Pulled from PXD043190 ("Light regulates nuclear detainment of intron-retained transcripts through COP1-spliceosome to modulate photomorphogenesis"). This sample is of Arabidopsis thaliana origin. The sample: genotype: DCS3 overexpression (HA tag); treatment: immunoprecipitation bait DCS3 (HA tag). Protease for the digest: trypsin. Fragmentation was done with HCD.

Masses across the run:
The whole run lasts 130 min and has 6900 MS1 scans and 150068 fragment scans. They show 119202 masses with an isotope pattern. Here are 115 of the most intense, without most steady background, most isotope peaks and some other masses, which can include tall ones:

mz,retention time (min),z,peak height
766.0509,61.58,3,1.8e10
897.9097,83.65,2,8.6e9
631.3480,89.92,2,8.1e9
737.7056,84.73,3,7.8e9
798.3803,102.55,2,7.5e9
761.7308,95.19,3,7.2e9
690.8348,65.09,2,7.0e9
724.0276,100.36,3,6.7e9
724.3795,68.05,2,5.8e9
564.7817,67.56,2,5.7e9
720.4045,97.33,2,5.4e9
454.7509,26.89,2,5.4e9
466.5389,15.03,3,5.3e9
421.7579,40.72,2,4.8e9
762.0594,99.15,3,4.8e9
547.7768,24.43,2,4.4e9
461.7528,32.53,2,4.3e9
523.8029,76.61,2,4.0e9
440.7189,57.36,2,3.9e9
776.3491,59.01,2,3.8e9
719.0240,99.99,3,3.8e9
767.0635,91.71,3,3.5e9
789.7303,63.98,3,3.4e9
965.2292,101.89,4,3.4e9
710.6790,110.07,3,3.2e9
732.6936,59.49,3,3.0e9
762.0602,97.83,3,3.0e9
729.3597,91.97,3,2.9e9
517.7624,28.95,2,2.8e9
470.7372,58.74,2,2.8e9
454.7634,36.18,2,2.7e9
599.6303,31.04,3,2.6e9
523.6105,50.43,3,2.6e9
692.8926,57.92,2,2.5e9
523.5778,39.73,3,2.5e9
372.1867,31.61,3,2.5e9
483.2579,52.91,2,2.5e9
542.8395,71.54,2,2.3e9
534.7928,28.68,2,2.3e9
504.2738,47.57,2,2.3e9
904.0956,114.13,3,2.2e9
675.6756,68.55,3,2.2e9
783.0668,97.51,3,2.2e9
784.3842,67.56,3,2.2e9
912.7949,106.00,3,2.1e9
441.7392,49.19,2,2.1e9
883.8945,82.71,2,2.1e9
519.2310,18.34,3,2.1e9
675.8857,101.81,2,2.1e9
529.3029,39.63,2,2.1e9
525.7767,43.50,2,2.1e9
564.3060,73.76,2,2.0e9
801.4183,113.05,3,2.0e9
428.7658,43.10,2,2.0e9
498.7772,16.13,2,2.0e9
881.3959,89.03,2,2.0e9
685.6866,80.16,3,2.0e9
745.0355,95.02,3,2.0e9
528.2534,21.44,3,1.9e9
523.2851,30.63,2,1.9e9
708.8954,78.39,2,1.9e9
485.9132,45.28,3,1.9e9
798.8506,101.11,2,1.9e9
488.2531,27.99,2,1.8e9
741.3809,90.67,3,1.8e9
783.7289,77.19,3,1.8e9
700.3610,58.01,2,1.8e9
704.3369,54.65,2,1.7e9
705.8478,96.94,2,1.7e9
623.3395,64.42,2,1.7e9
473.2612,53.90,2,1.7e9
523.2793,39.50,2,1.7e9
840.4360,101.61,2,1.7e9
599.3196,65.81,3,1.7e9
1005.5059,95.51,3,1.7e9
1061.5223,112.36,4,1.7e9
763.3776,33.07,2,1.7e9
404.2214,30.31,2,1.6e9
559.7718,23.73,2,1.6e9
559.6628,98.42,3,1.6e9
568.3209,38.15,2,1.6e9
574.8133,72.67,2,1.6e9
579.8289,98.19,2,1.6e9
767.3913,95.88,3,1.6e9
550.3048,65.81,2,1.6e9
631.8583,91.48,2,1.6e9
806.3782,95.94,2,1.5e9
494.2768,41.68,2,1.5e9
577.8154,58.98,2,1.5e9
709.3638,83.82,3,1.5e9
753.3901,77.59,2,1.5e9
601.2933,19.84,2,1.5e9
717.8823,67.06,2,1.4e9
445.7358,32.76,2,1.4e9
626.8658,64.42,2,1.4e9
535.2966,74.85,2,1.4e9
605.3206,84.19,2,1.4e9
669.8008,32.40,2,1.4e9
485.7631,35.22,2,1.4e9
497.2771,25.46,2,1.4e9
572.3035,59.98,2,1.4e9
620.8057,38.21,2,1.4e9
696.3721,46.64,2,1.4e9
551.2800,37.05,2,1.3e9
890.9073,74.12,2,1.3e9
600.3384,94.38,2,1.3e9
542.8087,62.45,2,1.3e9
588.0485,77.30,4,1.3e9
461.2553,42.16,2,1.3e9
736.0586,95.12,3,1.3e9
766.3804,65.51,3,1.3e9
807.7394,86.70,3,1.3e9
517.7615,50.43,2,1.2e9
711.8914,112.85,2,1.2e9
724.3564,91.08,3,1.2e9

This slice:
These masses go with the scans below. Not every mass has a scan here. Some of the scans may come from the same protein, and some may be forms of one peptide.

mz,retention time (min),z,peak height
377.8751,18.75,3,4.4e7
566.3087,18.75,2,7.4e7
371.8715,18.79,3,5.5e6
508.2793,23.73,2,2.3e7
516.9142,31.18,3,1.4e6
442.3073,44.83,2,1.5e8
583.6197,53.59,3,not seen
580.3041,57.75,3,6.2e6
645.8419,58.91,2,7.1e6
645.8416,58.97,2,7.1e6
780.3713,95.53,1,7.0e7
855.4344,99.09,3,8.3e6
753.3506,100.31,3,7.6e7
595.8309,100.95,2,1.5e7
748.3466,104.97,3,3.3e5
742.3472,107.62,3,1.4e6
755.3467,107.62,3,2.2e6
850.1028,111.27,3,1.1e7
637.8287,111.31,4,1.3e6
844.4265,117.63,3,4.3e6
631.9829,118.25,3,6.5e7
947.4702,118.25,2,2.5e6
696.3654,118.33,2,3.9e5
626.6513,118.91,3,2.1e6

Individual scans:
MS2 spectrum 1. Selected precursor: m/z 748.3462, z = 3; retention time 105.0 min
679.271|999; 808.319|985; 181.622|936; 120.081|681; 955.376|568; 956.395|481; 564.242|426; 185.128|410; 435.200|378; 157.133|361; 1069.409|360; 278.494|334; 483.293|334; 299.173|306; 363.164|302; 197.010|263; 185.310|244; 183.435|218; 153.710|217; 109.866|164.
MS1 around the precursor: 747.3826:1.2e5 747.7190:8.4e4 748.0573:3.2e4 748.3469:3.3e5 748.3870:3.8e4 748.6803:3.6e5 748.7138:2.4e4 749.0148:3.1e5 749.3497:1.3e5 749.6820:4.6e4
Match: ALLNALDFSQTNFEN(+0.98)EMER
Certainty: very likely, 90%
From: Importin N-terminal domain-containing protein (AN1_LOCUS12188, A0A654F5A9)
Identified fragments: F immonium 120.081 | a2 157.133 | b2 185.128 | int. LNA 299.173 | int. FSQ 363.164 | y3 435.200 | b5 483.293 | y4 564.242 | y5 679.271 | y6 808.319 | y7 955.376 | y8 1069.409

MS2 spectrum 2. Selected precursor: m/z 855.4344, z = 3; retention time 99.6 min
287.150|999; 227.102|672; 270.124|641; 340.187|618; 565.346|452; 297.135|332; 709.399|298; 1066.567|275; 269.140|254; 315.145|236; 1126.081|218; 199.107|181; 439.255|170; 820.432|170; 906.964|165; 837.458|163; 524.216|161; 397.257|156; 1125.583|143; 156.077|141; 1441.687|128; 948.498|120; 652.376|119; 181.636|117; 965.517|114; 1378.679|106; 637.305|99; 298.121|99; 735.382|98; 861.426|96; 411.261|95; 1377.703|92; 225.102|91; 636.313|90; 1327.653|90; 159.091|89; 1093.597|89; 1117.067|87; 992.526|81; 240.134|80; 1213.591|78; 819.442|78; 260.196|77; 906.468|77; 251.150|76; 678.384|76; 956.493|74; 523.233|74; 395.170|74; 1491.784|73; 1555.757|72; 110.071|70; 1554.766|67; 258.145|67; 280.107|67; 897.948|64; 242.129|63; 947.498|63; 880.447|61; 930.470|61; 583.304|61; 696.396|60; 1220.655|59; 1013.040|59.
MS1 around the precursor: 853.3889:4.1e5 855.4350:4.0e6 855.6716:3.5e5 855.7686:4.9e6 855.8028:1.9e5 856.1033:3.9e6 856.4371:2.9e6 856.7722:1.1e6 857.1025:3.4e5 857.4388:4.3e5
Match: QWPELVGSLLNNM(+15.99)TQQGSPAHLK
Certainty: near certain, 99%
From: Importin N-terminal domain-containing protein (AN1_LOCUS12188, A0A654F5A9)
Identified fragments: H immonium 110.071 | W immonium 159.091 | int. PE-CO 199.107 | int. PE 227.102 | int. GSL-H2O 240.134 | int. HL 251.150 | int. GSL 258.145 | y2 260.196 | a2 287.150 | b2-H2O 297.135 | b2-NH3 298.121 | b2 315.145 | int. PEL 340.187 | b3-NH3 395.170 | y3 397.257 | int. PELV 439.255 | b4-H2O 523.233 | b4-NH3 524.216 | y5 565.346 | b5-H2O 636.313 | b5-NH3 637.305 | y6 652.376 | y7 709.399 | b6-H2O 735.382 | y8-H2O 819.442 | y8-NH3 820.432 | y8 837.458 | y17-NH3^2+ 897.948 | y9-H2O 947.498 | y9-NH3 948.498 | y9 965.517 | b9-H2O 992.526 | y10 1066.567 | y21-NH3^2+ 1117.067 | y21^2+ 1125.583 | y21^2+ 13C 1126.081 | y11 1213.591 | y12 1327.653 | y13 1441.687 | y14 1554.766 | y14 13C 1555.757

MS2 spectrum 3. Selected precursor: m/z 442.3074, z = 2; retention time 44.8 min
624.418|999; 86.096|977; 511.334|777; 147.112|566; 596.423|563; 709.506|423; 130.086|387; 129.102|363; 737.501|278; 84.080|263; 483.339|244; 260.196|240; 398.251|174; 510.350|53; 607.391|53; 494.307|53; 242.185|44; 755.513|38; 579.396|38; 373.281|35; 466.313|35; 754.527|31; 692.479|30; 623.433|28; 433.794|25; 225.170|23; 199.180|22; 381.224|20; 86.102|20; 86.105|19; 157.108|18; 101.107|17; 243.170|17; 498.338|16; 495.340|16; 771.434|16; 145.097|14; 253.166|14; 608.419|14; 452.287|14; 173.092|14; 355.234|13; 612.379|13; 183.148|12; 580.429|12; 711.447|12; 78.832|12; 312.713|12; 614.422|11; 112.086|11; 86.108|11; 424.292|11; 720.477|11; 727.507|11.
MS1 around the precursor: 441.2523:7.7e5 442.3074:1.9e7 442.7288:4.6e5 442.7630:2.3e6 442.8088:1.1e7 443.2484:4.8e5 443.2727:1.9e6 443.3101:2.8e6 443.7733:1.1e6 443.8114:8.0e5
Match: RLAGILLK
Certainty: near certain, 99%
From: Importin N-terminal domain-containing protein (AN1_LOCUS12188, A0A654F5A9)
Identified fragments: K-NH3 immonium 84.080 | L/I immonium 86.096 | K immonium 101.107 | R-NH3 immonium 112.086 | y1-H2O 129.102 | y1-NH3 130.086 | y1 147.112 | y2-H2O 242.185 | y2-NH3 243.170 | b2-NH3 253.166 | y2 260.196 | b6^2+ 312.713 | int. LAGI 355.234 | y3 373.281 | b4-NH3 381.224 | b4 398.251 | prec-NH3^2+ 433.794 | a5 483.339 | b5-NH3 494.307 | b5 511.334 | a6 596.423 | b6-NH3 607.391 | y6 614.422 | b6 624.418 | a7 709.506 | b7-NH3 720.477 | y7 727.507 | b7 737.501

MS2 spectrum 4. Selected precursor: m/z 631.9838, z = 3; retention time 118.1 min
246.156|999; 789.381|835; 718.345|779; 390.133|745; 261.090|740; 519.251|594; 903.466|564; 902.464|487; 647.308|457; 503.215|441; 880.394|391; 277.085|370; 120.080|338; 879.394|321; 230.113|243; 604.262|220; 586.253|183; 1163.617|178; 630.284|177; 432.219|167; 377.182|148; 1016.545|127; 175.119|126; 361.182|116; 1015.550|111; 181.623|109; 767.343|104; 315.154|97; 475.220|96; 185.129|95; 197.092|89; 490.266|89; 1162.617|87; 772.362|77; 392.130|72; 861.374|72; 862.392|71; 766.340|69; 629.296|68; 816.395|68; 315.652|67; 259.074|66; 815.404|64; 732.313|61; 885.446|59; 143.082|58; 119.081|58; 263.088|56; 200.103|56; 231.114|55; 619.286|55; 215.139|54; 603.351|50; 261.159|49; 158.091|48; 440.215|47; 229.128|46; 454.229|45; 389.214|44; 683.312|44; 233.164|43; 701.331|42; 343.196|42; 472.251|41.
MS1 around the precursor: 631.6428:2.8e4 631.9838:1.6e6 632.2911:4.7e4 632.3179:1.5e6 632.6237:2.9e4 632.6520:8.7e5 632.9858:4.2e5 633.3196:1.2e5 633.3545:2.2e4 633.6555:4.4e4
Match: (+42.01)-AM(+15.99)EITQFLLAAQSADAR
Certainty: near certain, 99%
From: Importin N-terminal domain-containing protein (AN1_LOCUS12188, A0A654F5A9)
Identified fragments: F immonium 120.080 | int. AA 143.082 | y1-NH3 158.091 | y1 175.119 | int. LA 185.129 | b2-CH4SO 197.092 | int. AQ 200.103 | int. IT 215.139 | y2-NH3 229.128 | int. TQ 230.113 | int. FL-CO 233.164 | y2 246.156 | int. M(+15.99)E-H2O 259.074 | b2 261.090 | int. FL 261.159 | int. M(+15.99)E 277.085 | y6-H2O^2+ 315.154 | int. ITQ 343.196 | y3 361.182 | int. TQF 377.182 | int. QFL 389.214 | b3 390.133 | y4 432.219 | a4 475.220 | int. ITQF 490.266 | b4 503.215 | y5 519.251 | b5-H2O 586.253 | b5 604.262 | y6-H2O 629.296 | y6-NH3 630.284 | y6 647.308 | y7 718.345 | y8-NH3 772.362 | y8 789.381 | b7-H2O 861.374 | b7 879.394 | y9-NH3 885.446 | y9 902.464 | y10 1015.550 | y10 13C 1016.545 | y11 1162.617

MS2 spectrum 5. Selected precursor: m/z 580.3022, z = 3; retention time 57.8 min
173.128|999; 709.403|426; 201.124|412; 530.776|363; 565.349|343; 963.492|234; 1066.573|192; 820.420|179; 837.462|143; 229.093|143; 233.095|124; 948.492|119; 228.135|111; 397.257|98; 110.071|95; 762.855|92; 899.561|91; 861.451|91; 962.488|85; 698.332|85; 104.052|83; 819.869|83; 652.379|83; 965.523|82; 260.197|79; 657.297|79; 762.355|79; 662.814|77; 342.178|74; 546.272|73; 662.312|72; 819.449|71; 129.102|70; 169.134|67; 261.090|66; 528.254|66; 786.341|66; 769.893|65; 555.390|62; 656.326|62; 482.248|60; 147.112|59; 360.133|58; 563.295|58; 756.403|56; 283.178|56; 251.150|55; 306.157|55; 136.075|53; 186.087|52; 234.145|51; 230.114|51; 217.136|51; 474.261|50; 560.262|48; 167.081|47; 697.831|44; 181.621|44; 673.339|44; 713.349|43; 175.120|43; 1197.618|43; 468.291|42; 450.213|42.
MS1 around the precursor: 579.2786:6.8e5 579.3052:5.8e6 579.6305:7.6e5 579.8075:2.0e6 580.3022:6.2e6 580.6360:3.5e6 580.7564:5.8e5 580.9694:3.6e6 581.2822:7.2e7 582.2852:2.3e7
Compared with scan 2, this peptide measures about 825.40 Da lighter. Shared peaks include that scan's y2, y3, y5, y6, y7, y8, y9 and y10.
Match: SLLNNMTQQGSPAHLK
Certainty: near certain, 99%
From: Importin N-terminal domain-containing protein (AN1_LOCUS12188, A0A654F5A9)
Identified fragments: M immonium 104.052 | H immonium 110.071 | y1-H2O 129.102 | y1 147.112 | a2 173.128 | int. QG 186.087 | b2 201.124 | int. LN 228.135 | int. NN 229.093 | int. TQ 230.114 | int. MT 233.095 | int. HL 251.150 | y2 260.197 | y5^2+ 283.178 | int. PAH 306.157 | int. LNN 342.178 | int. NNM 360.133 | y3 397.257 | y4 468.291 | y9-H2O^2+ 474.261 | y5 565.349 | y6 652.379 | y12^2+ 656.326 | b6 673.339 | y7 709.403 | y13^2+ 713.349 | y14^2+ 769.893 | y8-H2O 819.449 | y8 837.462 | y9-NH3 948.492 | y9 965.523 | y10 1066.573 | y11 1197.618

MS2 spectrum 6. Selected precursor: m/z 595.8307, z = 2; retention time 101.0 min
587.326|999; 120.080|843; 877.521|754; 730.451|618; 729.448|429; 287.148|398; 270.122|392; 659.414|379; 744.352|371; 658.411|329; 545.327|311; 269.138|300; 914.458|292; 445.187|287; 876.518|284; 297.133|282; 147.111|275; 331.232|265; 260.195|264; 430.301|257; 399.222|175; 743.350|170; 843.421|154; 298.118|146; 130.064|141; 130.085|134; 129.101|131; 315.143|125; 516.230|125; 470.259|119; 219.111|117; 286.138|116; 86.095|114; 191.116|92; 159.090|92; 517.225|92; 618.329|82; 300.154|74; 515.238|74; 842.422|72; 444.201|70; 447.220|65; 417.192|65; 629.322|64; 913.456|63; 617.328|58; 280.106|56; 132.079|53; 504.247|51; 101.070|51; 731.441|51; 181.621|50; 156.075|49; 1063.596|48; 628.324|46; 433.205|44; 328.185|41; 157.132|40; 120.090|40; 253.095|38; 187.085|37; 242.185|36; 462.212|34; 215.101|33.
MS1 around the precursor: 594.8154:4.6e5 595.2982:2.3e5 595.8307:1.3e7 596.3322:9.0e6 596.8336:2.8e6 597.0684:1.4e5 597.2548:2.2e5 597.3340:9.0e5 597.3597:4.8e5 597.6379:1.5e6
Match: QWFAIDVALK
Certainty: near certain, 99%
From: Importin N-terminal domain-containing protein (AN1_LOCUS12188, A0A654F5A9)
Identified fragments: L/I immonium 86.095 | a1 101.070 | F immonium 120.080 | y1-H2O 129.101 | y1-NH3 130.085 | y1 147.111 | W immonium 159.090 | int. FA-CO 191.116 | int. DV 215.101 | int. FA 219.111 | y2-H2O 242.185 | y2 260.195 | int. DVA 286.138 | a2 287.148 | b2-H2O 297.133 | b2-NH3 298.118 | int. AID 300.154 | b2 315.143 | int. IDV 328.185 | y3 331.232 | int. AIDV 399.222 | y4 430.301 | b3-H2O 444.201 | b3-NH3 445.187 | int. FAID 447.220 | b3 462.212 | b4-H2O 515.238 | y5 545.327 | b5-H2O 628.324 | y6 658.411 | y7 729.448 | b6-H2O 743.350 | b7-H2O 842.422 | y8 876.518 | b8-H2O 913.456

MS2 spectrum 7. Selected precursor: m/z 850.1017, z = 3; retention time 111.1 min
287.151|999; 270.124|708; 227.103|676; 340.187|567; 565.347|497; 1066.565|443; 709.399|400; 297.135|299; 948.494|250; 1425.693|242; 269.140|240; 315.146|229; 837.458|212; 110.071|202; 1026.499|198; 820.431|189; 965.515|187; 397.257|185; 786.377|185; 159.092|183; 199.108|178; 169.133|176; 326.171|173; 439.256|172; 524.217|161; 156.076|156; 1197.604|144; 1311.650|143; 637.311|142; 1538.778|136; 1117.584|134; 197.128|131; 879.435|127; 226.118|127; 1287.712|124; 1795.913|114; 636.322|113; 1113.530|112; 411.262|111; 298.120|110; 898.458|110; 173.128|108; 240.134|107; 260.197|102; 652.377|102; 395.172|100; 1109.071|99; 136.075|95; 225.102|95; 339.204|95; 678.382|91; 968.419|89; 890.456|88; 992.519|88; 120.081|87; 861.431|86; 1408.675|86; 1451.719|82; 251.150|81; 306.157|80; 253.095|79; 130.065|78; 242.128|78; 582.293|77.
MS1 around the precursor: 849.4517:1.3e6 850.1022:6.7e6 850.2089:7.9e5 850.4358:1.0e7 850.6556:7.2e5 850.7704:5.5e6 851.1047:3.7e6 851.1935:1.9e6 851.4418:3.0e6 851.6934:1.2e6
Against scan 2, the neutral mass is about 16.00 Da lighter. Shared peaks include that scan's y2, y3, y5, y6, y7, y8, y9 and y10. Shifted by that mass, divided by the ion's charge: scan 2's y11 to 1197.604, y12 to 1311.650, y13 to 1425.693, y14 to 1538.778, y21^2+ to 1117.584.
Match: QWPELVGSLLNNMTQQGSPAHLK
Certainty: near certain, 99%
From: Importin N-terminal domain-containing protein (AN1_LOCUS12188, A0A654F5A9)
Identified fragments: H immonium 110.071 | W immonium 159.092 | int. PE-CO 199.108 | int. PE 227.103 | int. HL 251.150 | y2 260.197 | a2 287.151 | b2-H2O 297.135 | b2-NH3 298.120 | int. PAH 306.157 | b2 315.146 | int. PEL 340.187 | b3-NH3 395.172 | y3 397.257 | int. PELV 439.256 | b4-NH3 524.217 | y5 565.347 | y6 652.377 | y7 709.399 | y8-NH3 820.431 | y8 837.458 | y16-NH3^2+ 861.431 | b8-H2O 879.435 | y17^2+ 898.458 | y9-NH3 948.494 | y9 965.515 | b9-H2O 992.519 | y10 1066.565 | y21-NH3^2+ 1109.071 | y21^2+ 1117.584 | y11 1197.604 | y12 1311.650 | y13-NH3 1408.675 | y13 1425.693 | y14 1538.778 | y17 1795.913

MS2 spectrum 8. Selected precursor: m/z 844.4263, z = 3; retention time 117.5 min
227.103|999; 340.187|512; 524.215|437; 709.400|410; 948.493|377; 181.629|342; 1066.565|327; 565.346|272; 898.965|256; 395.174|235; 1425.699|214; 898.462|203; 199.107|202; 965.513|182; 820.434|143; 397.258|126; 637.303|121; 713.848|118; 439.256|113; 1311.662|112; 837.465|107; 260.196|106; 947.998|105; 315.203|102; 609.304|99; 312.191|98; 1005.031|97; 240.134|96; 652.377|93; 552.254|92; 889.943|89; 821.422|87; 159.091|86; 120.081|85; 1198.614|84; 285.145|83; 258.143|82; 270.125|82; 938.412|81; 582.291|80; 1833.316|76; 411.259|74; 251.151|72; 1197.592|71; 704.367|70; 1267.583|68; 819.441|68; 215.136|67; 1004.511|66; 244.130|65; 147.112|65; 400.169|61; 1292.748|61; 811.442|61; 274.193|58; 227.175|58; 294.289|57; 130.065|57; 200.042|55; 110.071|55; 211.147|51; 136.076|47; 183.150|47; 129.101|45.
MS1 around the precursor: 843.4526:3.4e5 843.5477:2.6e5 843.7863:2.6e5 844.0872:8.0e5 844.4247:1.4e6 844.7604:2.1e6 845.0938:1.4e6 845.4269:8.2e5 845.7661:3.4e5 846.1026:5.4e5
Against scan 7, the neutral mass is about 17.03 Da lighter. The peaks in common include scan 7's y7, y8, y9, y10, y11, y12, y13 and y17^2+.
Match: (-17.03)-QWPELVGSLLNNMTQQGSPAHLK
Certainty: near certain, 99%
From: Importin N-terminal domain-containing protein (AN1_LOCUS12188, A0A654F5A9)
Identified fragments: H immonium 110.071 | y1-H2O 129.101 | y1 147.112 | W immonium 159.091 | int. PE-CO 199.107 | int. PE 227.103 | int. LL 227.175 | int. GSL-H2O 240.134 | int. VGS 244.130 | int. HL 251.151 | int. GSL 258.143 | y2 260.196 | a2 270.125 | int. PEL 340.187 | b3 395.174 | y3 397.258 | int. PELV 439.256 | b4 524.215 | y5 565.346 | a5 609.304 | b5 637.303 | y6 652.377 | y7 709.400 | y8-H2O 819.441 | y8-NH3 820.434 | y8 837.465 | y17-NH3^2+ 889.943 | y17^2+ 898.462 | y17^2+ 13C 898.965 | y18^2+ 947.998 | y9-NH3 948.493 | y9 965.513 | y10 1066.565 | y11 1197.592 | y12 1311.662 | y13 1425.699

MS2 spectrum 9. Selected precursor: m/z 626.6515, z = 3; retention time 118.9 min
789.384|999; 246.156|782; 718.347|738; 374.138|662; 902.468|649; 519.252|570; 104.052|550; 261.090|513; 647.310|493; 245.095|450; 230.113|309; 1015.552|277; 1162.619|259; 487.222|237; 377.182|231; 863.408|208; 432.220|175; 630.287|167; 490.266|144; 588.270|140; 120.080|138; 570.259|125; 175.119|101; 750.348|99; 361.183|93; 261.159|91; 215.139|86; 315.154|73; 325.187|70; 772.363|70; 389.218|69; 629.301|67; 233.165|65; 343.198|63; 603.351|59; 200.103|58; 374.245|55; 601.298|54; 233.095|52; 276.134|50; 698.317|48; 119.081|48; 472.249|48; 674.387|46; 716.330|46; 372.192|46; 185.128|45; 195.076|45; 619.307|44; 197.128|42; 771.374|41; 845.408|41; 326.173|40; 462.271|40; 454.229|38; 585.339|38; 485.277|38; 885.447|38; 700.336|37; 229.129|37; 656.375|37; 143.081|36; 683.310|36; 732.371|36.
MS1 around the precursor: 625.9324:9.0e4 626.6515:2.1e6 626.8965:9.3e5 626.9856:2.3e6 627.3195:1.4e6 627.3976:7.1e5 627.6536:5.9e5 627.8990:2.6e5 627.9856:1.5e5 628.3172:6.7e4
Compared with scan 4, this peptide measures about 16.00 Da lighter. Shared peaks include that scan's y4, y5, y6, y7, y8, y9, y10 and y11. Shifted by that mass: that scan's b2 to 245.095, b3 to 374.138, b4 to 487.222, b5 to 588.270.
Match: (+42.01)-AMEITQFLLAAQSADAR
Certainty: near certain, 99%
From: Importin N-terminal domain-containing protein (AN1_LOCUS12188, A0A654F5A9)
Identified fragments: M immonium 104.052 | F immonium 120.080 | int. AA 143.081 | y1 175.119 | int. LA 185.128 | int. IT-H2O 197.128 | int. AQ 200.103 | int. IT 215.139 | y2-NH3 229.129 | int. TQ 230.113 | int. ME-CO 233.095 | int. FL-CO 233.165 | b2 245.095 | y2 246.156 | int. ME 261.090 | int. FL 261.159 | int. QF 276.134 | y6-H2O^2+ 315.154 | int. ITQ-H2O 325.187 | int. ITQ 343.198 | y3 361.183 | b3 374.138 | int. FLL 374.245 | int. TQF 377.182 | int. QFL 389.218 | y4 432.220 | b4 487.222 | int. ITQF 490.266 | y5 519.252 | b5-H2O 570.259 | b5 588.270 | y6-H2O 629.301 | y6-NH3 630.287 | y6 647.310 | b6-H2O 698.317 | y7-H2O 700.336 | b6 716.330 | y7 718.347 | y8-H2O 771.374 | y8-NH3 772.363 | y8 789.384 | y9-NH3 885.447 | y9 902.468 | y10 1015.552 | y11 1162.619

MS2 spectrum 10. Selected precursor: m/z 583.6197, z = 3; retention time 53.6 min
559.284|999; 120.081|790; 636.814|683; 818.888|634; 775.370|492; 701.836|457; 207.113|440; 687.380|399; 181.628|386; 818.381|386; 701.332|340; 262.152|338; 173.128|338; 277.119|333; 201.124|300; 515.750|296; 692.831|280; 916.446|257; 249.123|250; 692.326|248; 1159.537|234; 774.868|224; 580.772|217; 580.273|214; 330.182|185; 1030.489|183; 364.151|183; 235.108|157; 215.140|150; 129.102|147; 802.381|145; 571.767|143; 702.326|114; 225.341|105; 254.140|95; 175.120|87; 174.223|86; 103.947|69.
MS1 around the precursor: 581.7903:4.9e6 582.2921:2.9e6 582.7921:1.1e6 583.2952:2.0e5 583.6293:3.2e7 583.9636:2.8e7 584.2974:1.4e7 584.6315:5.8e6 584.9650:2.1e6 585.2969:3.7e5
Match: LSFELENNDKPAESR
Certainty: near certain, 99%
From: Importin N-terminal domain-containing protein (AN1_LOCUS12188, A0A654F5A9)
Identified fragments: F immonium 120.081 | a2 173.128 | y1 175.120 | b2 201.124 | int. SF-CO 207.113 | int. SF 235.108 | int. FE-CO 249.123 | y2 262.152 | int. FE 277.119 | b3-H2O 330.182 | int. SFE 364.151 | y9^2+ 515.750 | y5 559.284 | y10^2+ 580.273 | y10^2+ 13C 580.772 | y11^2+ 636.814 | y6 687.380 | y12-H2O^2+ 692.326 | y12-H2O^2+ 13C 692.831 | y12^2+ 701.332 | y12^2+ 13C 701.836 | y13^2+ 774.868 | y14^2+ 818.381 | y14^2+ 13C 818.888 | y8 916.446 | y9 1030.489 | y10 1159.537

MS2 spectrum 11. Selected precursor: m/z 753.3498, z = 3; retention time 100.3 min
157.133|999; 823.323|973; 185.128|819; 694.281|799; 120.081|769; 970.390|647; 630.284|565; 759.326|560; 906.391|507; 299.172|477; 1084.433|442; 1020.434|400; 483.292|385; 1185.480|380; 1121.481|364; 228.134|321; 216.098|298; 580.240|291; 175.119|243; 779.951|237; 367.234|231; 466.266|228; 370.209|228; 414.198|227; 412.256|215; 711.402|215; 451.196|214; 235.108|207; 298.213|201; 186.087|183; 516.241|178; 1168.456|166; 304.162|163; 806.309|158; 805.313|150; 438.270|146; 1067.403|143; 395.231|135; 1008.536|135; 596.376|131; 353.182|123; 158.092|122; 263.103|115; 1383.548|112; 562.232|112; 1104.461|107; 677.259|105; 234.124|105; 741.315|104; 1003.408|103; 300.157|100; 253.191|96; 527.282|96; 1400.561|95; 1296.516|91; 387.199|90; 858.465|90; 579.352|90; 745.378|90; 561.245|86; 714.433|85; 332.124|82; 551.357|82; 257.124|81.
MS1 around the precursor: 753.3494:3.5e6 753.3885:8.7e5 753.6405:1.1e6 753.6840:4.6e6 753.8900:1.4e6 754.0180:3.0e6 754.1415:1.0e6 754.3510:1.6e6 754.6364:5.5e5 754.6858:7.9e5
Against scan 1, the neutral mass is about 15.01 Da heavier. Shared peaks include scan 1's b2 and b5. Shifted by that mass: scan 1's y5 to 694.281, y6 to 823.323, y7 to 970.390, y8 to 1084.433.
Match: ALLNALDFSQTNFENEM(+15.99)ER
Certainty: near certain, 99%
From: Importin N-terminal domain-containing protein (AN1_LOCUS12188, A0A654F5A9)
Identified fragments: F immonium 120.081 | a2 157.133 | y1-NH3 158.092 | y1 175.119 | b2 185.128 | int. NA 186.087 | int. SQ 216.098 | int. LN 228.134 | int. FS 235.108 | int. DF 263.103 | b3 298.213 | int. LNA 299.172 | int. ALD 300.157 | y2 304.162 | y3-CH4SO 387.199 | b4-NH3 395.231 | b4 412.256 | int. NALD 414.198 | y3 451.196 | b5-NH3 466.266 | b5 483.292 | y4-CH4SO 516.241 | y4-H2O 562.232 | b6-NH3 579.352 | y4 580.240 | b6 596.376 | y5-CH4SO 630.284 | y5-NH3 677.259 | y5 694.281 | b7 711.402 | y6-CH4SO 759.326 | y6-H2O 805.313 | y6 823.323 | b8 858.465 | y7-CH4SO 906.391 | y7 970.390 | y8-CH4SO 1020.434 | y8-NH3 1067.403 | y8 1084.433 | y9-CH4SO 1121.481 | y9-NH3 1168.456 | y9 1185.480 | y10-NH3 1296.516 | y11-NH3 1383.548 | y11 1400.561

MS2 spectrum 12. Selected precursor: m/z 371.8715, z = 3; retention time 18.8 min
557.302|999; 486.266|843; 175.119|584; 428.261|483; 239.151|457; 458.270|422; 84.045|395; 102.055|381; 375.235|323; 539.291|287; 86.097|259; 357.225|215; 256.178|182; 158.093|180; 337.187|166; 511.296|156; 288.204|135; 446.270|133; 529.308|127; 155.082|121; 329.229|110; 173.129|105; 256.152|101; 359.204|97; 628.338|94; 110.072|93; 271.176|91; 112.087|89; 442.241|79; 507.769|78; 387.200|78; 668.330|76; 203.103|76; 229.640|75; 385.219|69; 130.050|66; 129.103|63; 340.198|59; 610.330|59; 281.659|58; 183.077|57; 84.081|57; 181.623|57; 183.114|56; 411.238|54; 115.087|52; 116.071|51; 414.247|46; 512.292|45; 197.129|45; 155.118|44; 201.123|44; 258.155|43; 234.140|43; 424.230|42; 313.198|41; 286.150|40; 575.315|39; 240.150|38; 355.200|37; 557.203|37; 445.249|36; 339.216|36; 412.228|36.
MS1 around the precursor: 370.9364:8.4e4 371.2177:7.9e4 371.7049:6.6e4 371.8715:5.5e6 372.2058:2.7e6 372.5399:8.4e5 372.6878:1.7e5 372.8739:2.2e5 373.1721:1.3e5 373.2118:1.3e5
Match: VRTEAE(-18.01)ASLR
Certainty: toss-up, 60%
Runners-up: VRTEAEAS(-18.01)LR (long shot, 25%); anything else (long shot, 15%)
The doubt is over which residue is modified.
From: Importin N-terminal domain-containing protein (AN1_LOCUS12188, A0A654F5A9)
Identified fragments (first sequence): E-H2O immonium 84.045 | L/I immonium 86.097 | E immonium 102.055 | R-NH3 immonium 112.087 | int. AE(-18.01)-CO 155.082 | y1-NH3 158.093 | int. SL-CO 173.129 | y1 175.119 | int. AE(-18.01) 183.077 | int. SL-H2O 183.114 | int. SL 201.123 | b2-NH3 239.151 | b2 256.178 | int. RT 258.155 | y2-NH3 271.176 | y2 288.204 | a3 329.229 | b3-H2O 339.216 | b3-NH3 340.198 | b3 357.225 | y3 375.235 | int. RTE 387.200 | y4-H2O 428.261 | y4 446.270 | a4 458.270 | b4 486.266 | y9^2+ 507.769 | a5 529.308 | b5-H2O 539.291 | b5 557.302 | y6-H2O 610.330 | y6 628.338 | b6 668.330

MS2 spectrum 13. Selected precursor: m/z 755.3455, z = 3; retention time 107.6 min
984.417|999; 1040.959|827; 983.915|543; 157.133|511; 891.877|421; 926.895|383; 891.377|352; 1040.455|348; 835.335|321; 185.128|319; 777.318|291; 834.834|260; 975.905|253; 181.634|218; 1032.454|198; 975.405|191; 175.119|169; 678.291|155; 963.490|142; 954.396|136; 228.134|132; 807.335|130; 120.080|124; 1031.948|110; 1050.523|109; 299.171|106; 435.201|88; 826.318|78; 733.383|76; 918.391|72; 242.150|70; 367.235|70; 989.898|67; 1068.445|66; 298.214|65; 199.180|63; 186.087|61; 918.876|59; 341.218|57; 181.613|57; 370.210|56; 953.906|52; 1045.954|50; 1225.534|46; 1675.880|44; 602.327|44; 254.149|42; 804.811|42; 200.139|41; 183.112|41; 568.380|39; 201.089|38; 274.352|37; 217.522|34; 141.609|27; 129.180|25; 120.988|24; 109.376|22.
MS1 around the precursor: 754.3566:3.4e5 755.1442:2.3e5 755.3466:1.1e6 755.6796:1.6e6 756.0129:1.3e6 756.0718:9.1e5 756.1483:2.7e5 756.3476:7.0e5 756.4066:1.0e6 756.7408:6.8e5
Relative to scan 11, this peptide measures about 5.99 Da heavier. Shared peaks include scan 11's b2, b3 and y1.
Match: ALLNALDFSQTNFENEMER with a sodium ion in place of a proton (+21.982 Da) (unlocalised)
Certainty: very likely, 90%
From: Importin N-terminal domain-containing protein (AN1_LOCUS12188, A0A654F5A9)
Identified fragments: F immonium 120.080 | a2 157.133 | y1 175.119 | b2 185.128 | int. NA 186.087 | int. LN-CO 200.139 | int. LN 228.134 | b3 298.214 | int. LNA 299.171 | int. LLN 341.218 | y3 435.201 | y5 678.291 | b7 733.383 | y6 807.335 | y13-NH3^2+ 826.318 | y13^2+ 834.834 | y13^2+ 13C 835.335 | y14^2+ 891.377 | y14^2+ 13C 891.877 | y15-NH3^2+ 918.391 | y15^2+ 926.895 | y7 954.396 | y16-NH3^2+ 975.405 | y16-NH3^2+ 13C 975.905 | y16^2+ 983.915 | y16^2+ 13C 984.417 | y17-NH3^2+ 1031.948 | y17-NH3^2+ 13C 1032.454 | y17^2+ 1040.455 | y17^2+ 13C 1040.959 | y8 1068.445

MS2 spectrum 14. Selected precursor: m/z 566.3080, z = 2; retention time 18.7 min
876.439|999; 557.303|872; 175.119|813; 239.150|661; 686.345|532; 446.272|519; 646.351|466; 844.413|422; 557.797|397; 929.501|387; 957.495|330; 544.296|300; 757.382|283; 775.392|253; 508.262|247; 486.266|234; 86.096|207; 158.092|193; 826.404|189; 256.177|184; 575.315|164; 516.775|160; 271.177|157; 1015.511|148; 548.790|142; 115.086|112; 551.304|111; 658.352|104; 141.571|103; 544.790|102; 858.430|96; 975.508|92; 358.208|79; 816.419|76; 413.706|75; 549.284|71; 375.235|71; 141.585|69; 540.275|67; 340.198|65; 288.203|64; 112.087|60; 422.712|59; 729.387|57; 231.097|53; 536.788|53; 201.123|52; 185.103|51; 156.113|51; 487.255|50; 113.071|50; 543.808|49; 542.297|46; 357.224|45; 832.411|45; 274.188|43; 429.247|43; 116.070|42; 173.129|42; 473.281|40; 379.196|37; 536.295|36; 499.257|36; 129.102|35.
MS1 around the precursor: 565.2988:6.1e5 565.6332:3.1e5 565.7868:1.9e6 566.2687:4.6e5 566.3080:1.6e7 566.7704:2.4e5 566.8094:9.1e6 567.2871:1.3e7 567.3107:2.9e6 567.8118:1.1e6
Match: VRTEAEASLR
Certainty: near certain, 99%
From: Importin N-terminal domain-containing protein (AN1_LOCUS12188, A0A654F5A9)
Identified fragments: L/I immonium 86.096 | R-NH3 immonium 112.087 | y1-NH3 158.092 | int. SL-CO 173.129 | y1 175.119 | int. SL 201.123 | int. TE 231.097 | b2-NH3 239.150 | b2 256.177 | y2-NH3 271.177 | y2 288.203 | b3-NH3 340.198 | b3 357.224 | y3-NH3 358.208 | y3 375.235 | b7^2+ 379.196 | b8-H2O^2+ 413.706 | b8^2+ 422.712 | y4-NH3 429.247 | y4 446.272 | b4 486.266 | y9-NH3^2+ 508.262 | y9^2+ 516.775 | b5-NH3 540.275 | b5 557.303 | prec-NH3^2+ 557.797 | y5 575.315 | y6 646.351 | a6 658.352 | b6 686.345 | a7 729.387 | b7 757.382 | y7 775.392 | a8 816.419 | b8-H2O 826.404 | b8 844.413 | y8-H2O 858.430 | y8 876.439 | a9 929.501 | b9 957.495 | y9-NH3 1015.511

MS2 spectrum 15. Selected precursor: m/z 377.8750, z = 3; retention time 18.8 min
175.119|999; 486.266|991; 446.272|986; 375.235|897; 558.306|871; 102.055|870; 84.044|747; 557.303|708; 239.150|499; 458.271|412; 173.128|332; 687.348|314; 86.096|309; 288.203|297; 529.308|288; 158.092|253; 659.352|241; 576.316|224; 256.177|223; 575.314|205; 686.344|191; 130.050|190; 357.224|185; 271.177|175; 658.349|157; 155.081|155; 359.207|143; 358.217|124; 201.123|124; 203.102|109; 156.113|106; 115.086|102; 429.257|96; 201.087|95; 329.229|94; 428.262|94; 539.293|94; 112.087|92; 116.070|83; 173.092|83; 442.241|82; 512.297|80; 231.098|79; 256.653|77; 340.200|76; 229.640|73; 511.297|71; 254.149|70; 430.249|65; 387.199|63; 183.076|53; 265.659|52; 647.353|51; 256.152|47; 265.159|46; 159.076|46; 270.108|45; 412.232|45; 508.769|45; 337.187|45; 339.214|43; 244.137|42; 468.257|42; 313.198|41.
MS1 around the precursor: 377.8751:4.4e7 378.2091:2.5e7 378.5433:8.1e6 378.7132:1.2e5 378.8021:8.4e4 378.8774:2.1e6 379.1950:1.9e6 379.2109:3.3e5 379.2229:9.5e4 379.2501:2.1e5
The same neutral mass as scan 14, at another charge and at about the same time. The peaks in common include that scan's b4, b5, b6, y1, y2, y3, y4 and y5.
Match: VRTEAEASLR
Certainty: near certain, 99%
From: Importin N-terminal domain-containing protein (AN1_LOCUS12188, A0A654F5A9)
Identified fragments: E-H2O immonium 84.044 | L/I immonium 86.096 | E immonium 102.055 | R-NH3 immonium 112.087 | y1-NH3 158.092 | int. AS 159.076 | int. EA-CO 173.092 | int. SL-CO 173.128 | y1 175.119 | int. EA-H2O 183.076 | int. EA 201.087 | int. SL 201.123 | int. TE-CO 203.102 | int. TE 231.098 | b2-NH3 239.150 | b2 256.177 | y2-NH3 271.177 | y2 288.203 | a3 329.229 | b3-H2O 339.214 | b3-NH3 340.200 | b3 357.224 | y3 375.235 | int. RTE 387.199 | y4-H2O 428.262 | y4 446.272 | a4 458.271 | b4-H2O 468.257 | b4 486.266 | a5 529.308 | b5-H2O 539.293 | b5 557.303 | y5 575.314 | a6 658.349 | b6 686.344

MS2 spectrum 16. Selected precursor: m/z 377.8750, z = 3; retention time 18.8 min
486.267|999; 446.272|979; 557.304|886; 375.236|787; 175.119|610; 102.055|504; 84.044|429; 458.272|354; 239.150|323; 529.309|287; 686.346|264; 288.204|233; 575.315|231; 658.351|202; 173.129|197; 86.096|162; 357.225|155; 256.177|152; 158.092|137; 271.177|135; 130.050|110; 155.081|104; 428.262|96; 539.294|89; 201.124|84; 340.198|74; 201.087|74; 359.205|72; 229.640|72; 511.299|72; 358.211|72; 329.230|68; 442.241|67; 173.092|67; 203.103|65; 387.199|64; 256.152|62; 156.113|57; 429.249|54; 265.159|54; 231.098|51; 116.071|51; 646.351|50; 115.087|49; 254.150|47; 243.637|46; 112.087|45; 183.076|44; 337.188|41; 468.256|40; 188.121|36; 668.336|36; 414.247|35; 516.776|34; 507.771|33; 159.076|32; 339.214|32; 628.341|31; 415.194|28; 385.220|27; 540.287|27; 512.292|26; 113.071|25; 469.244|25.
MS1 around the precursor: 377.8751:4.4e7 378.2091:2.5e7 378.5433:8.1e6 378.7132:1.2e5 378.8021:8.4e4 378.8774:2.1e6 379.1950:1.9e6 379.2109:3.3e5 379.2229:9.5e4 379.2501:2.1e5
The same precursor as scan 15 and at about the same time. The peaks in common include scan 15's b4, b5, b6, y1, y2, y3, y4 and y5.
Match: VRTEAEASLR
Certainty: near certain, 99%
From: Importin N-terminal domain-containing protein (AN1_LOCUS12188, A0A654F5A9)
Identified fragments: E-H2O immonium 84.044 | L/I immonium 86.096 | E immonium 102.055 | R-NH3 immonium 112.087 | y1-NH3 158.092 | int. AS 159.076 | int. EA-CO 173.092 | int. SL-CO 173.129 | y1 175.119 | int. EA-H2O 183.076 | y3^2+ 188.121 | int. EA 201.087 | int. SL 201.124 | int. TE-CO 203.103 | int. TE 231.098 | b2-NH3 239.150 | b4^2+ 243.637 | b2 256.177 | y2-NH3 271.177 | y2 288.204 | a3 329.230 | b3-H2O 339.214 | b3-NH3 340.198 | b3 357.225 | y3-NH3 358.211 | y3 375.236 | int. RTE 387.199 | y4-H2O 428.262 | y4-NH3 429.249 | y4 446.272 | a4 458.272 | b4-H2O 468.256 | b4-NH3 469.244 | b4 486.267 | y9-H2O^2+ 507.771 | y9^2+ 516.776 | a5 529.309 | b5-H2O 539.294 | b5 557.304 | y5 575.315 | y6-H2O 628.341 | y6 646.351 | a6 658.351 | b6-H2O 668.336 | b6 686.346

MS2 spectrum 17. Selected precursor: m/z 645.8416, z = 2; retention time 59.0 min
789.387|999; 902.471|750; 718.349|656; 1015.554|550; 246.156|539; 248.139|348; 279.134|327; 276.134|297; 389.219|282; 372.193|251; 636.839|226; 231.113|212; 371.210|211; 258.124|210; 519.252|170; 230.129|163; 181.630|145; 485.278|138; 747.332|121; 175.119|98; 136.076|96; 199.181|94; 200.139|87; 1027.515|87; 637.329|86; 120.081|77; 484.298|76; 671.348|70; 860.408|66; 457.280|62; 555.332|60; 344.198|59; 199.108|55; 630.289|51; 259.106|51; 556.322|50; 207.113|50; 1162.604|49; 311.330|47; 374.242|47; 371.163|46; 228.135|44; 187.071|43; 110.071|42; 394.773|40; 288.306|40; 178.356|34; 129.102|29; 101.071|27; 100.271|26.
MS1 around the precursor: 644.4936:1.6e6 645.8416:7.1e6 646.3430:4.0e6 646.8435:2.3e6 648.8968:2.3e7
Against scan 9, this peptide measures about 587.26 Da lighter. The peaks in common include that scan's y1, y2, y5, y7, y8, y9 and y10.
Match: QFLLAAQSADAR
Certainty: near certain, 99%
From: Importin N-terminal domain-containing protein (AN1_LOCUS12188, A0A654F5A9)
Identified fragments: a1 101.071 | F immonium 120.081 | y1 175.119 | int. AD 187.071 | y2 246.156 | a2 248.139 | b2-H2O 258.124 | b2-NH3 259.106 | b2 276.134 | b3-H2O 371.210 | b3-NH3 372.193 | int. FLL 374.242 | b3 389.219 | b4-NH3 485.278 | y5 519.252 | b5-H2O 555.332 | y6-NH3 630.289 | prec-H2O^2+ 636.839 | prec-NH3^2+ 637.329 | y7 718.349 | y8 789.387 | y9 902.471 | y10 1015.554 | b10-H2O 1027.515

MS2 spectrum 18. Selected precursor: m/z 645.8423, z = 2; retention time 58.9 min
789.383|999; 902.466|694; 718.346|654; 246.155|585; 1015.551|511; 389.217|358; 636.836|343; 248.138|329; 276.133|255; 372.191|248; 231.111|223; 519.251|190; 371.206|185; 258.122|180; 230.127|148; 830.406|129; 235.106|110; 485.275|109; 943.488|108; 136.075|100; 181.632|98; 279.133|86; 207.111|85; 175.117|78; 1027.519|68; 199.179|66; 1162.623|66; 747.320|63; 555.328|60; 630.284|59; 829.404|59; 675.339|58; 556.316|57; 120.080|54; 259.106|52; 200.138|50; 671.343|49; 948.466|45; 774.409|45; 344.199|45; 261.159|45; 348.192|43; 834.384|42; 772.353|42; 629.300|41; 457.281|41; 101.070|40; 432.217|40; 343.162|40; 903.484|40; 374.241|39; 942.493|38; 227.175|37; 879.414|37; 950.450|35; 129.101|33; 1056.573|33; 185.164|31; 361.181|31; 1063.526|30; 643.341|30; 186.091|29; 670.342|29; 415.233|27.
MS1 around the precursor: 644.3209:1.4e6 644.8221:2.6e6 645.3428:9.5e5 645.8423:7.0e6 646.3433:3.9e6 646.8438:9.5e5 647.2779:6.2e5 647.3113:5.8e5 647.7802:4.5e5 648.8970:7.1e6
The same precursor as scan 17 and at about the same time. Shared peaks include scan 17's b3, y1, y2, y5, y7, y8, y9 and y10.
Match: QFLLAAQSADAR
Certainty: near certain, 99%
From: Importin N-terminal domain-containing protein (AN1_LOCUS12188, A0A654F5A9)
Identified fragments: a1 101.070 | F immonium 120.080 | y1 175.117 | int. LL-CO 199.179 | int. LL 227.175 | y2 246.155 | a2 248.138 | b2-H2O 258.122 | b2-NH3 259.106 | int. FL 261.159 | b2 276.133 | y3 361.181 | b3-H2O 371.206 | b3-NH3 372.191 | int. FLL 374.241 | b3 389.217 | y4 432.217 | b4-NH3 485.275 | y5 519.251 | b5-H2O 555.328 | b5-NH3 556.316 | y6-H2O 629.300 | y6-NH3 630.284 | prec-H2O^2+ 636.836 | y7 718.346 | y8-NH3 772.353 | y8 789.383 | y9 902.466 | y10 1015.551 | b10-H2O 1027.519 | y11 1162.623

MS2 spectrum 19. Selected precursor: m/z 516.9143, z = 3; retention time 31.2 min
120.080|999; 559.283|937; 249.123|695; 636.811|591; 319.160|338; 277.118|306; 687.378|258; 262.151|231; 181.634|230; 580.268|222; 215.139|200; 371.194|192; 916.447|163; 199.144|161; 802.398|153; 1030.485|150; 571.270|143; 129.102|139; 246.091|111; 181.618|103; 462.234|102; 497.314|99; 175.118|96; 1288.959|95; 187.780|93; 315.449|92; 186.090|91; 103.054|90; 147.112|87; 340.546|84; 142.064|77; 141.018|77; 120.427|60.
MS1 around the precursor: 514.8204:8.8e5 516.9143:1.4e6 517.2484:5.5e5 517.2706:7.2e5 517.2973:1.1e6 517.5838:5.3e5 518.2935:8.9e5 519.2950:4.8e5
Relative to scan 10, this peptide measures about 200.12 Da lighter. Shared peaks include that scan's y1, y2, y5, y6, y8, y9, y10^2+ and y11^2+.
Match: FELENNDKPAESR
Certainty: near certain, 99%
From: Importin N-terminal domain-containing protein (AN1_LOCUS12188, A0A654F5A9)
Identified fragments: F immonium 120.080 | y1 175.118 | a2 249.123 | y2 262.151 | b2 277.118 | y4 462.234 | y5 559.283 | y10^2+ 580.268 | y11^2+ 636.811 | y6 687.378 | y7 802.398 | y8 916.447 | y9 1030.485

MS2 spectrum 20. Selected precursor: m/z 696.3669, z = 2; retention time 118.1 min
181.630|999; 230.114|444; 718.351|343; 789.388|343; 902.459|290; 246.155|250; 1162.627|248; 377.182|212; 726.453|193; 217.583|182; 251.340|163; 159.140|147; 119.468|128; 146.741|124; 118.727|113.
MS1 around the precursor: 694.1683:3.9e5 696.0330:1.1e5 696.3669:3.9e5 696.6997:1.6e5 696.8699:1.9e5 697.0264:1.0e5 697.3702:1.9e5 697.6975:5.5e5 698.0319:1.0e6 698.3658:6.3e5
Relative to scan 18, the neutral mass is about 101.05 Da heavier. Recurring here: scan 18's y2, y7, y8, y9 and y11. Moved by the same mass: scan 18's b2 to 377.182 (b3 here).
Match: TQFLLAAQSADAR
Certainty: near certain, 99%
From: Importin N-terminal domain-containing protein (AN1_LOCUS12188, A0A654F5A9)
Identified fragments: b2 230.114 | y2 246.155 | b3 377.182 | y7 718.351 | y8 789.388 | y9 902.459 | y11 1162.627

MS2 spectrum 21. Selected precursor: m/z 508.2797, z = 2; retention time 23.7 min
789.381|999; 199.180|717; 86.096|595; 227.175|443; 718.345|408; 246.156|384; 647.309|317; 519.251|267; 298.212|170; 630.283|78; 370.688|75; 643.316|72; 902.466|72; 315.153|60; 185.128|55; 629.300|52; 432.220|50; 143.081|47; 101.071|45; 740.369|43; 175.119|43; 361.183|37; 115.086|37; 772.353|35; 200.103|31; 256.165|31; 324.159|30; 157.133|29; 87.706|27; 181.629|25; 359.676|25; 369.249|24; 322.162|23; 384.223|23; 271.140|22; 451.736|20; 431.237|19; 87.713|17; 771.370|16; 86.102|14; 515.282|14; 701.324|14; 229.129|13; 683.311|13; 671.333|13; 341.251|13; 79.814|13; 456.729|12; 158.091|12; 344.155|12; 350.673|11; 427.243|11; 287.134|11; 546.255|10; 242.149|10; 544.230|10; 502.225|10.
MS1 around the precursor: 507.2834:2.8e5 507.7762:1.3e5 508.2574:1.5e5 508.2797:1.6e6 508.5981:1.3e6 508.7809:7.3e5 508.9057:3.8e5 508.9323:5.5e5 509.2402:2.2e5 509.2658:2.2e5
Against scan 17, this peptide measures about 275.12 Da lighter. Recurring here: that scan's y1, y2, y5, y7, y8 and y9.
Match: LLAAQSADAR
Certainty: near certain, 99%
From: Importin N-terminal domain-containing protein (AN1_LOCUS12188, A0A654F5A9)
Identified fragments: L/I immonium 86.096 | Q immonium 101.071 | int. AA-CO 115.086 | int. AA 143.081 | int. LA-CO 157.133 | y1-NH3 158.091 | y1 175.119 | int. LA 185.128 | a2 199.180 | int. AQ 200.103 | b2 227.175 | y2-NH3 229.129 | y2 246.156 | int. LAA 256.165 | int. AAQ 271.140 | int. AQS 287.134 | b3 298.212 | y6-H2O^2+ 315.153 | y6^2+ 324.159 | y3-NH3 344.155 | y7-H2O^2+ 350.673 | y7^2+ 359.676 | y3 361.183 | b4 369.249 | int. LAAQ 384.223 | y4 432.220 | y9^2+ 451.736 | y5-NH3 502.225 | y5 519.251 | y6-H2O 629.300 | y6-NH3 630.283 | y6 647.309 | y7-NH3 701.324 | y7 718.345 | y8-H2O 771.370 | y8-NH3 772.353 | y8 789.381 | y9 902.466

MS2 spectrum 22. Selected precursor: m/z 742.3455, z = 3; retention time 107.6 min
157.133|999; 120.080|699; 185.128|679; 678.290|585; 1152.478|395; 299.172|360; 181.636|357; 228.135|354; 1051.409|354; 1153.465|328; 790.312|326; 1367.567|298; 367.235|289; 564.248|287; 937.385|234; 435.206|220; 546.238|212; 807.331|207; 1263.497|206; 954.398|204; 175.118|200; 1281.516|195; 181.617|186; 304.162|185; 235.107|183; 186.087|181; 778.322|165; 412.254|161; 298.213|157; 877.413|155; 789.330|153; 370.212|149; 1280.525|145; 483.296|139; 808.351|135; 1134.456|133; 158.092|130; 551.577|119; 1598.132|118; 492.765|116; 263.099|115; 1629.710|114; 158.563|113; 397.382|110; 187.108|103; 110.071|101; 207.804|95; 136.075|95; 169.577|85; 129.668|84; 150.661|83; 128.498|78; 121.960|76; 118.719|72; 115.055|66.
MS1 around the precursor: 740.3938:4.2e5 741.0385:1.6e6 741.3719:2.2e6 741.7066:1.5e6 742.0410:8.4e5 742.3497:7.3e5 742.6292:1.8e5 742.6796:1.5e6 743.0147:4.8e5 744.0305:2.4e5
Against scan 1, the neutral mass is about 18.00 Da lighter. The peaks in common include that scan's b2, b5, y3 and y4. Shifted by that mass: scan 1's y8 to 1051.409.
Match: ALLNALDFSQTN(-17.03)FENEMER
Certainty: likely, 75%
Runners-up: anything else (long shot, 25%)
From: Importin N-terminal domain-containing protein (AN1_LOCUS12188, A0A654F5A9), if the peptide is right
Identified fragments: F immonium 120.080 | a2 157.133 | y1-NH3 158.092 | y1 175.118 | b2 185.128 | int. NA 186.087 | int. LN 228.135 | int. FS 235.107 | b3 298.213 | int. LNA 299.172 | y2 304.162 | b4 412.254 | y3 435.206 | b5 483.296 | y4-H2O 546.238 | y4 564.248 | y5 678.290 | y6-H2O 789.330 | y6-NH3 790.312 | y6 807.331 | y7-NH3 937.385 | y7 954.398 | y8 1051.409 | y9-H2O 1134.456 | y9 1152.478 | y10-NH3 1263.497 | y10 1280.525 | y11 1367.567

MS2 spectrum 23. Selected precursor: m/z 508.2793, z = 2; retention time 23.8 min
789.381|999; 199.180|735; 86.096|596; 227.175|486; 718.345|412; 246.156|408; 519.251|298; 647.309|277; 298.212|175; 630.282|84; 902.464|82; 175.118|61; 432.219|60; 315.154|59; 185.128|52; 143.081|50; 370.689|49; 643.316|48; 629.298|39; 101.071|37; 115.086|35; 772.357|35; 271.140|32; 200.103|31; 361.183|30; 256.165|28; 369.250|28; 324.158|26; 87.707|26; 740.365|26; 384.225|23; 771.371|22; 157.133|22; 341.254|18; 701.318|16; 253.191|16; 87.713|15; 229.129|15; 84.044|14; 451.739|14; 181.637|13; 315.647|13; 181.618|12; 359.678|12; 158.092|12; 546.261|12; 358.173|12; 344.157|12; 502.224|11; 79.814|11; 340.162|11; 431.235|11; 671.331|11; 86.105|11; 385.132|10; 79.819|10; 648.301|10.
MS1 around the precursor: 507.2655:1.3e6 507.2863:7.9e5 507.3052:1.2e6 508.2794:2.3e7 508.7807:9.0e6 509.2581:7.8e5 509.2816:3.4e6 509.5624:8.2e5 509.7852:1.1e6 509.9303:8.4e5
The same precursor as scan 21 and at about the same time. Recurring here: scan 21's y5, y6, y6^2+, y7, y7^2+, y8, y9 and y9^2+.
Match: LLAAQSADAR
Certainty: near certain, 99%
From: Importin N-terminal domain-containing protein (AN1_LOCUS12188, A0A654F5A9)
Identified fragments: Q-NH3 immonium 84.044 | L/I immonium 86.096 | Q immonium 101.071 | int. AA-CO 115.086 | int. AA 143.081 | int. LA-CO 157.133 | y1-NH3 158.092 | y1 175.118 | int. LA 185.128 | a2 199.180 | int. AQ 200.103 | b2 227.175 | y2-NH3 229.129 | y2 246.156 | int. LAA 256.165 | int. AAQ 271.140 | b3 298.212 | y6-H2O^2+ 315.154 | y6-NH3^2+ 315.647 | y6^2+ 324.158 | a4 341.254 | y3-NH3 344.157 | int. AAQS 358.173 | y7^2+ 359.678 | y3 361.183 | b4 369.250 | int. LAAQ 384.225 | y4 432.219 | y9^2+ 451.739 | y5-NH3 502.224 | y5 519.251 | y6-H2O 629.298 | y6-NH3 630.282 | y6 647.309 | y7-NH3 701.318 | y7 718.345 | y8-H2O 771.371 | y8-NH3 772.357 | y8 789.381 | y9 902.464

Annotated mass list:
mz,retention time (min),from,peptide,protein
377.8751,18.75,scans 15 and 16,VRTEAEASLR,Importin N-terminal domain-containing protein (A0A654F5A9)
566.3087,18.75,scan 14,VRTEAEASLR,Importin N-terminal domain-containing protein (A0A654F5A9)
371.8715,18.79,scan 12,VRTEAE(-18.01)ASLR (site uncertain),Importin N-terminal domain-containing protein (A0A654F5A9)
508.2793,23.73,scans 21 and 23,LLAAQSADAR,Importin N-terminal domain-containing protein (A0A654F5A9)
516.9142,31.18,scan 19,FELENNDKPAESR,Importin N-terminal domain-containing protein (A0A654F5A9)
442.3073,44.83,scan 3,RLAGILLK,Importin N-terminal domain-containing protein (A0A654F5A9)
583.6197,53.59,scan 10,LSFELENNDKPAESR,Importin N-terminal domain-containing protein (A0A654F5A9)
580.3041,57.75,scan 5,SLLNNMTQQGSPAHLK,Importin N-terminal domain-containing protein (A0A654F5A9)
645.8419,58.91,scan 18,QFLLAAQSADAR,Importin N-terminal domain-containing protein (A0A654F5A9)
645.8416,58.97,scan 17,QFLLAAQSADAR,Importin N-terminal domain-containing protein (A0A654F5A9)
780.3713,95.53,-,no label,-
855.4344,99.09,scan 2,QWPELVGSLLNNM(+15.99)TQQGSPAHLK,Importin N-terminal domain-containing protein (A0A654F5A9)
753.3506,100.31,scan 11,ALLNALDFSQTNFENEM(+15.99)ER,Importin N-terminal domain-containing protein (A0A654F5A9)
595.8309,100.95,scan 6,QWFAIDVALK,Importin N-terminal domain-containing protein (A0A654F5A9)
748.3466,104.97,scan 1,ALLNALDFSQTNFEN(+0.98)EMER,Importin N-terminal domain-containing protein (A0A654F5A9)
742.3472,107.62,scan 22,ALLNALDFSQTN(-17.03)FENEMER (uncertain),"Importin N-terminal domain-containing protein (A0A654F5A9), if the peptide is right"
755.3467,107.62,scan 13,ALLNALDFSQTNFENEMER + a sodium ion in place of a proton (+21.982 Da) (site open),Importin N-terminal domain-containing protein (A0A654F5A9)
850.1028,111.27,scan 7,QWPELVGSLLNNMTQQGSPAHLK,Importin N-terminal domain-containing protein (A0A654F5A9)
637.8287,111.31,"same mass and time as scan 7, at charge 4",QWPELVGSLLNNMTQQGSPAHLK,Importin N-terminal domain-containing protein (A0A654F5A9)
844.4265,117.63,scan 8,(-17.03)-QWPELVGSLLNNMTQQGSPAHLK,Importin N-terminal domain-containing protein (A0A654F5A9)
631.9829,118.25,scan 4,(+42.01)-AM(+15.99)EITQFLLAAQSADAR,Importin N-terminal domain-containing protein (A0A654F5A9)
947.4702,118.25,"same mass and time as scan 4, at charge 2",(+42.01)-AM(+15.99)EITQFLLAAQSADAR,Importin N-terminal domain-containing protein (A0A654F5A9)
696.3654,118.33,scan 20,TQFLLAAQSADAR,Importin N-terminal domain-containing protein (A0A654F5A9)
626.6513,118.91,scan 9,(+42.01)-AMEITQFLLAAQSADAR,Importin N-terminal domain-containing protein (A0A654F5A9)

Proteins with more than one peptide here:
- Scans 1, 2, 3, 4, 5, 6, 7, 8, 9, 10, 11, 12, 13, 14, 15, 16, 17, 18, 19, 20, 21 and 23: 12 peptides of Importin N-terminal domain-containing protein (AN1_LOCUS12188, A0A654F5A9). These scans cover residues 2-28, 42-64, 81-90, 128-150 and 201-219 of its 872 residues. Scan 22 may belong here too.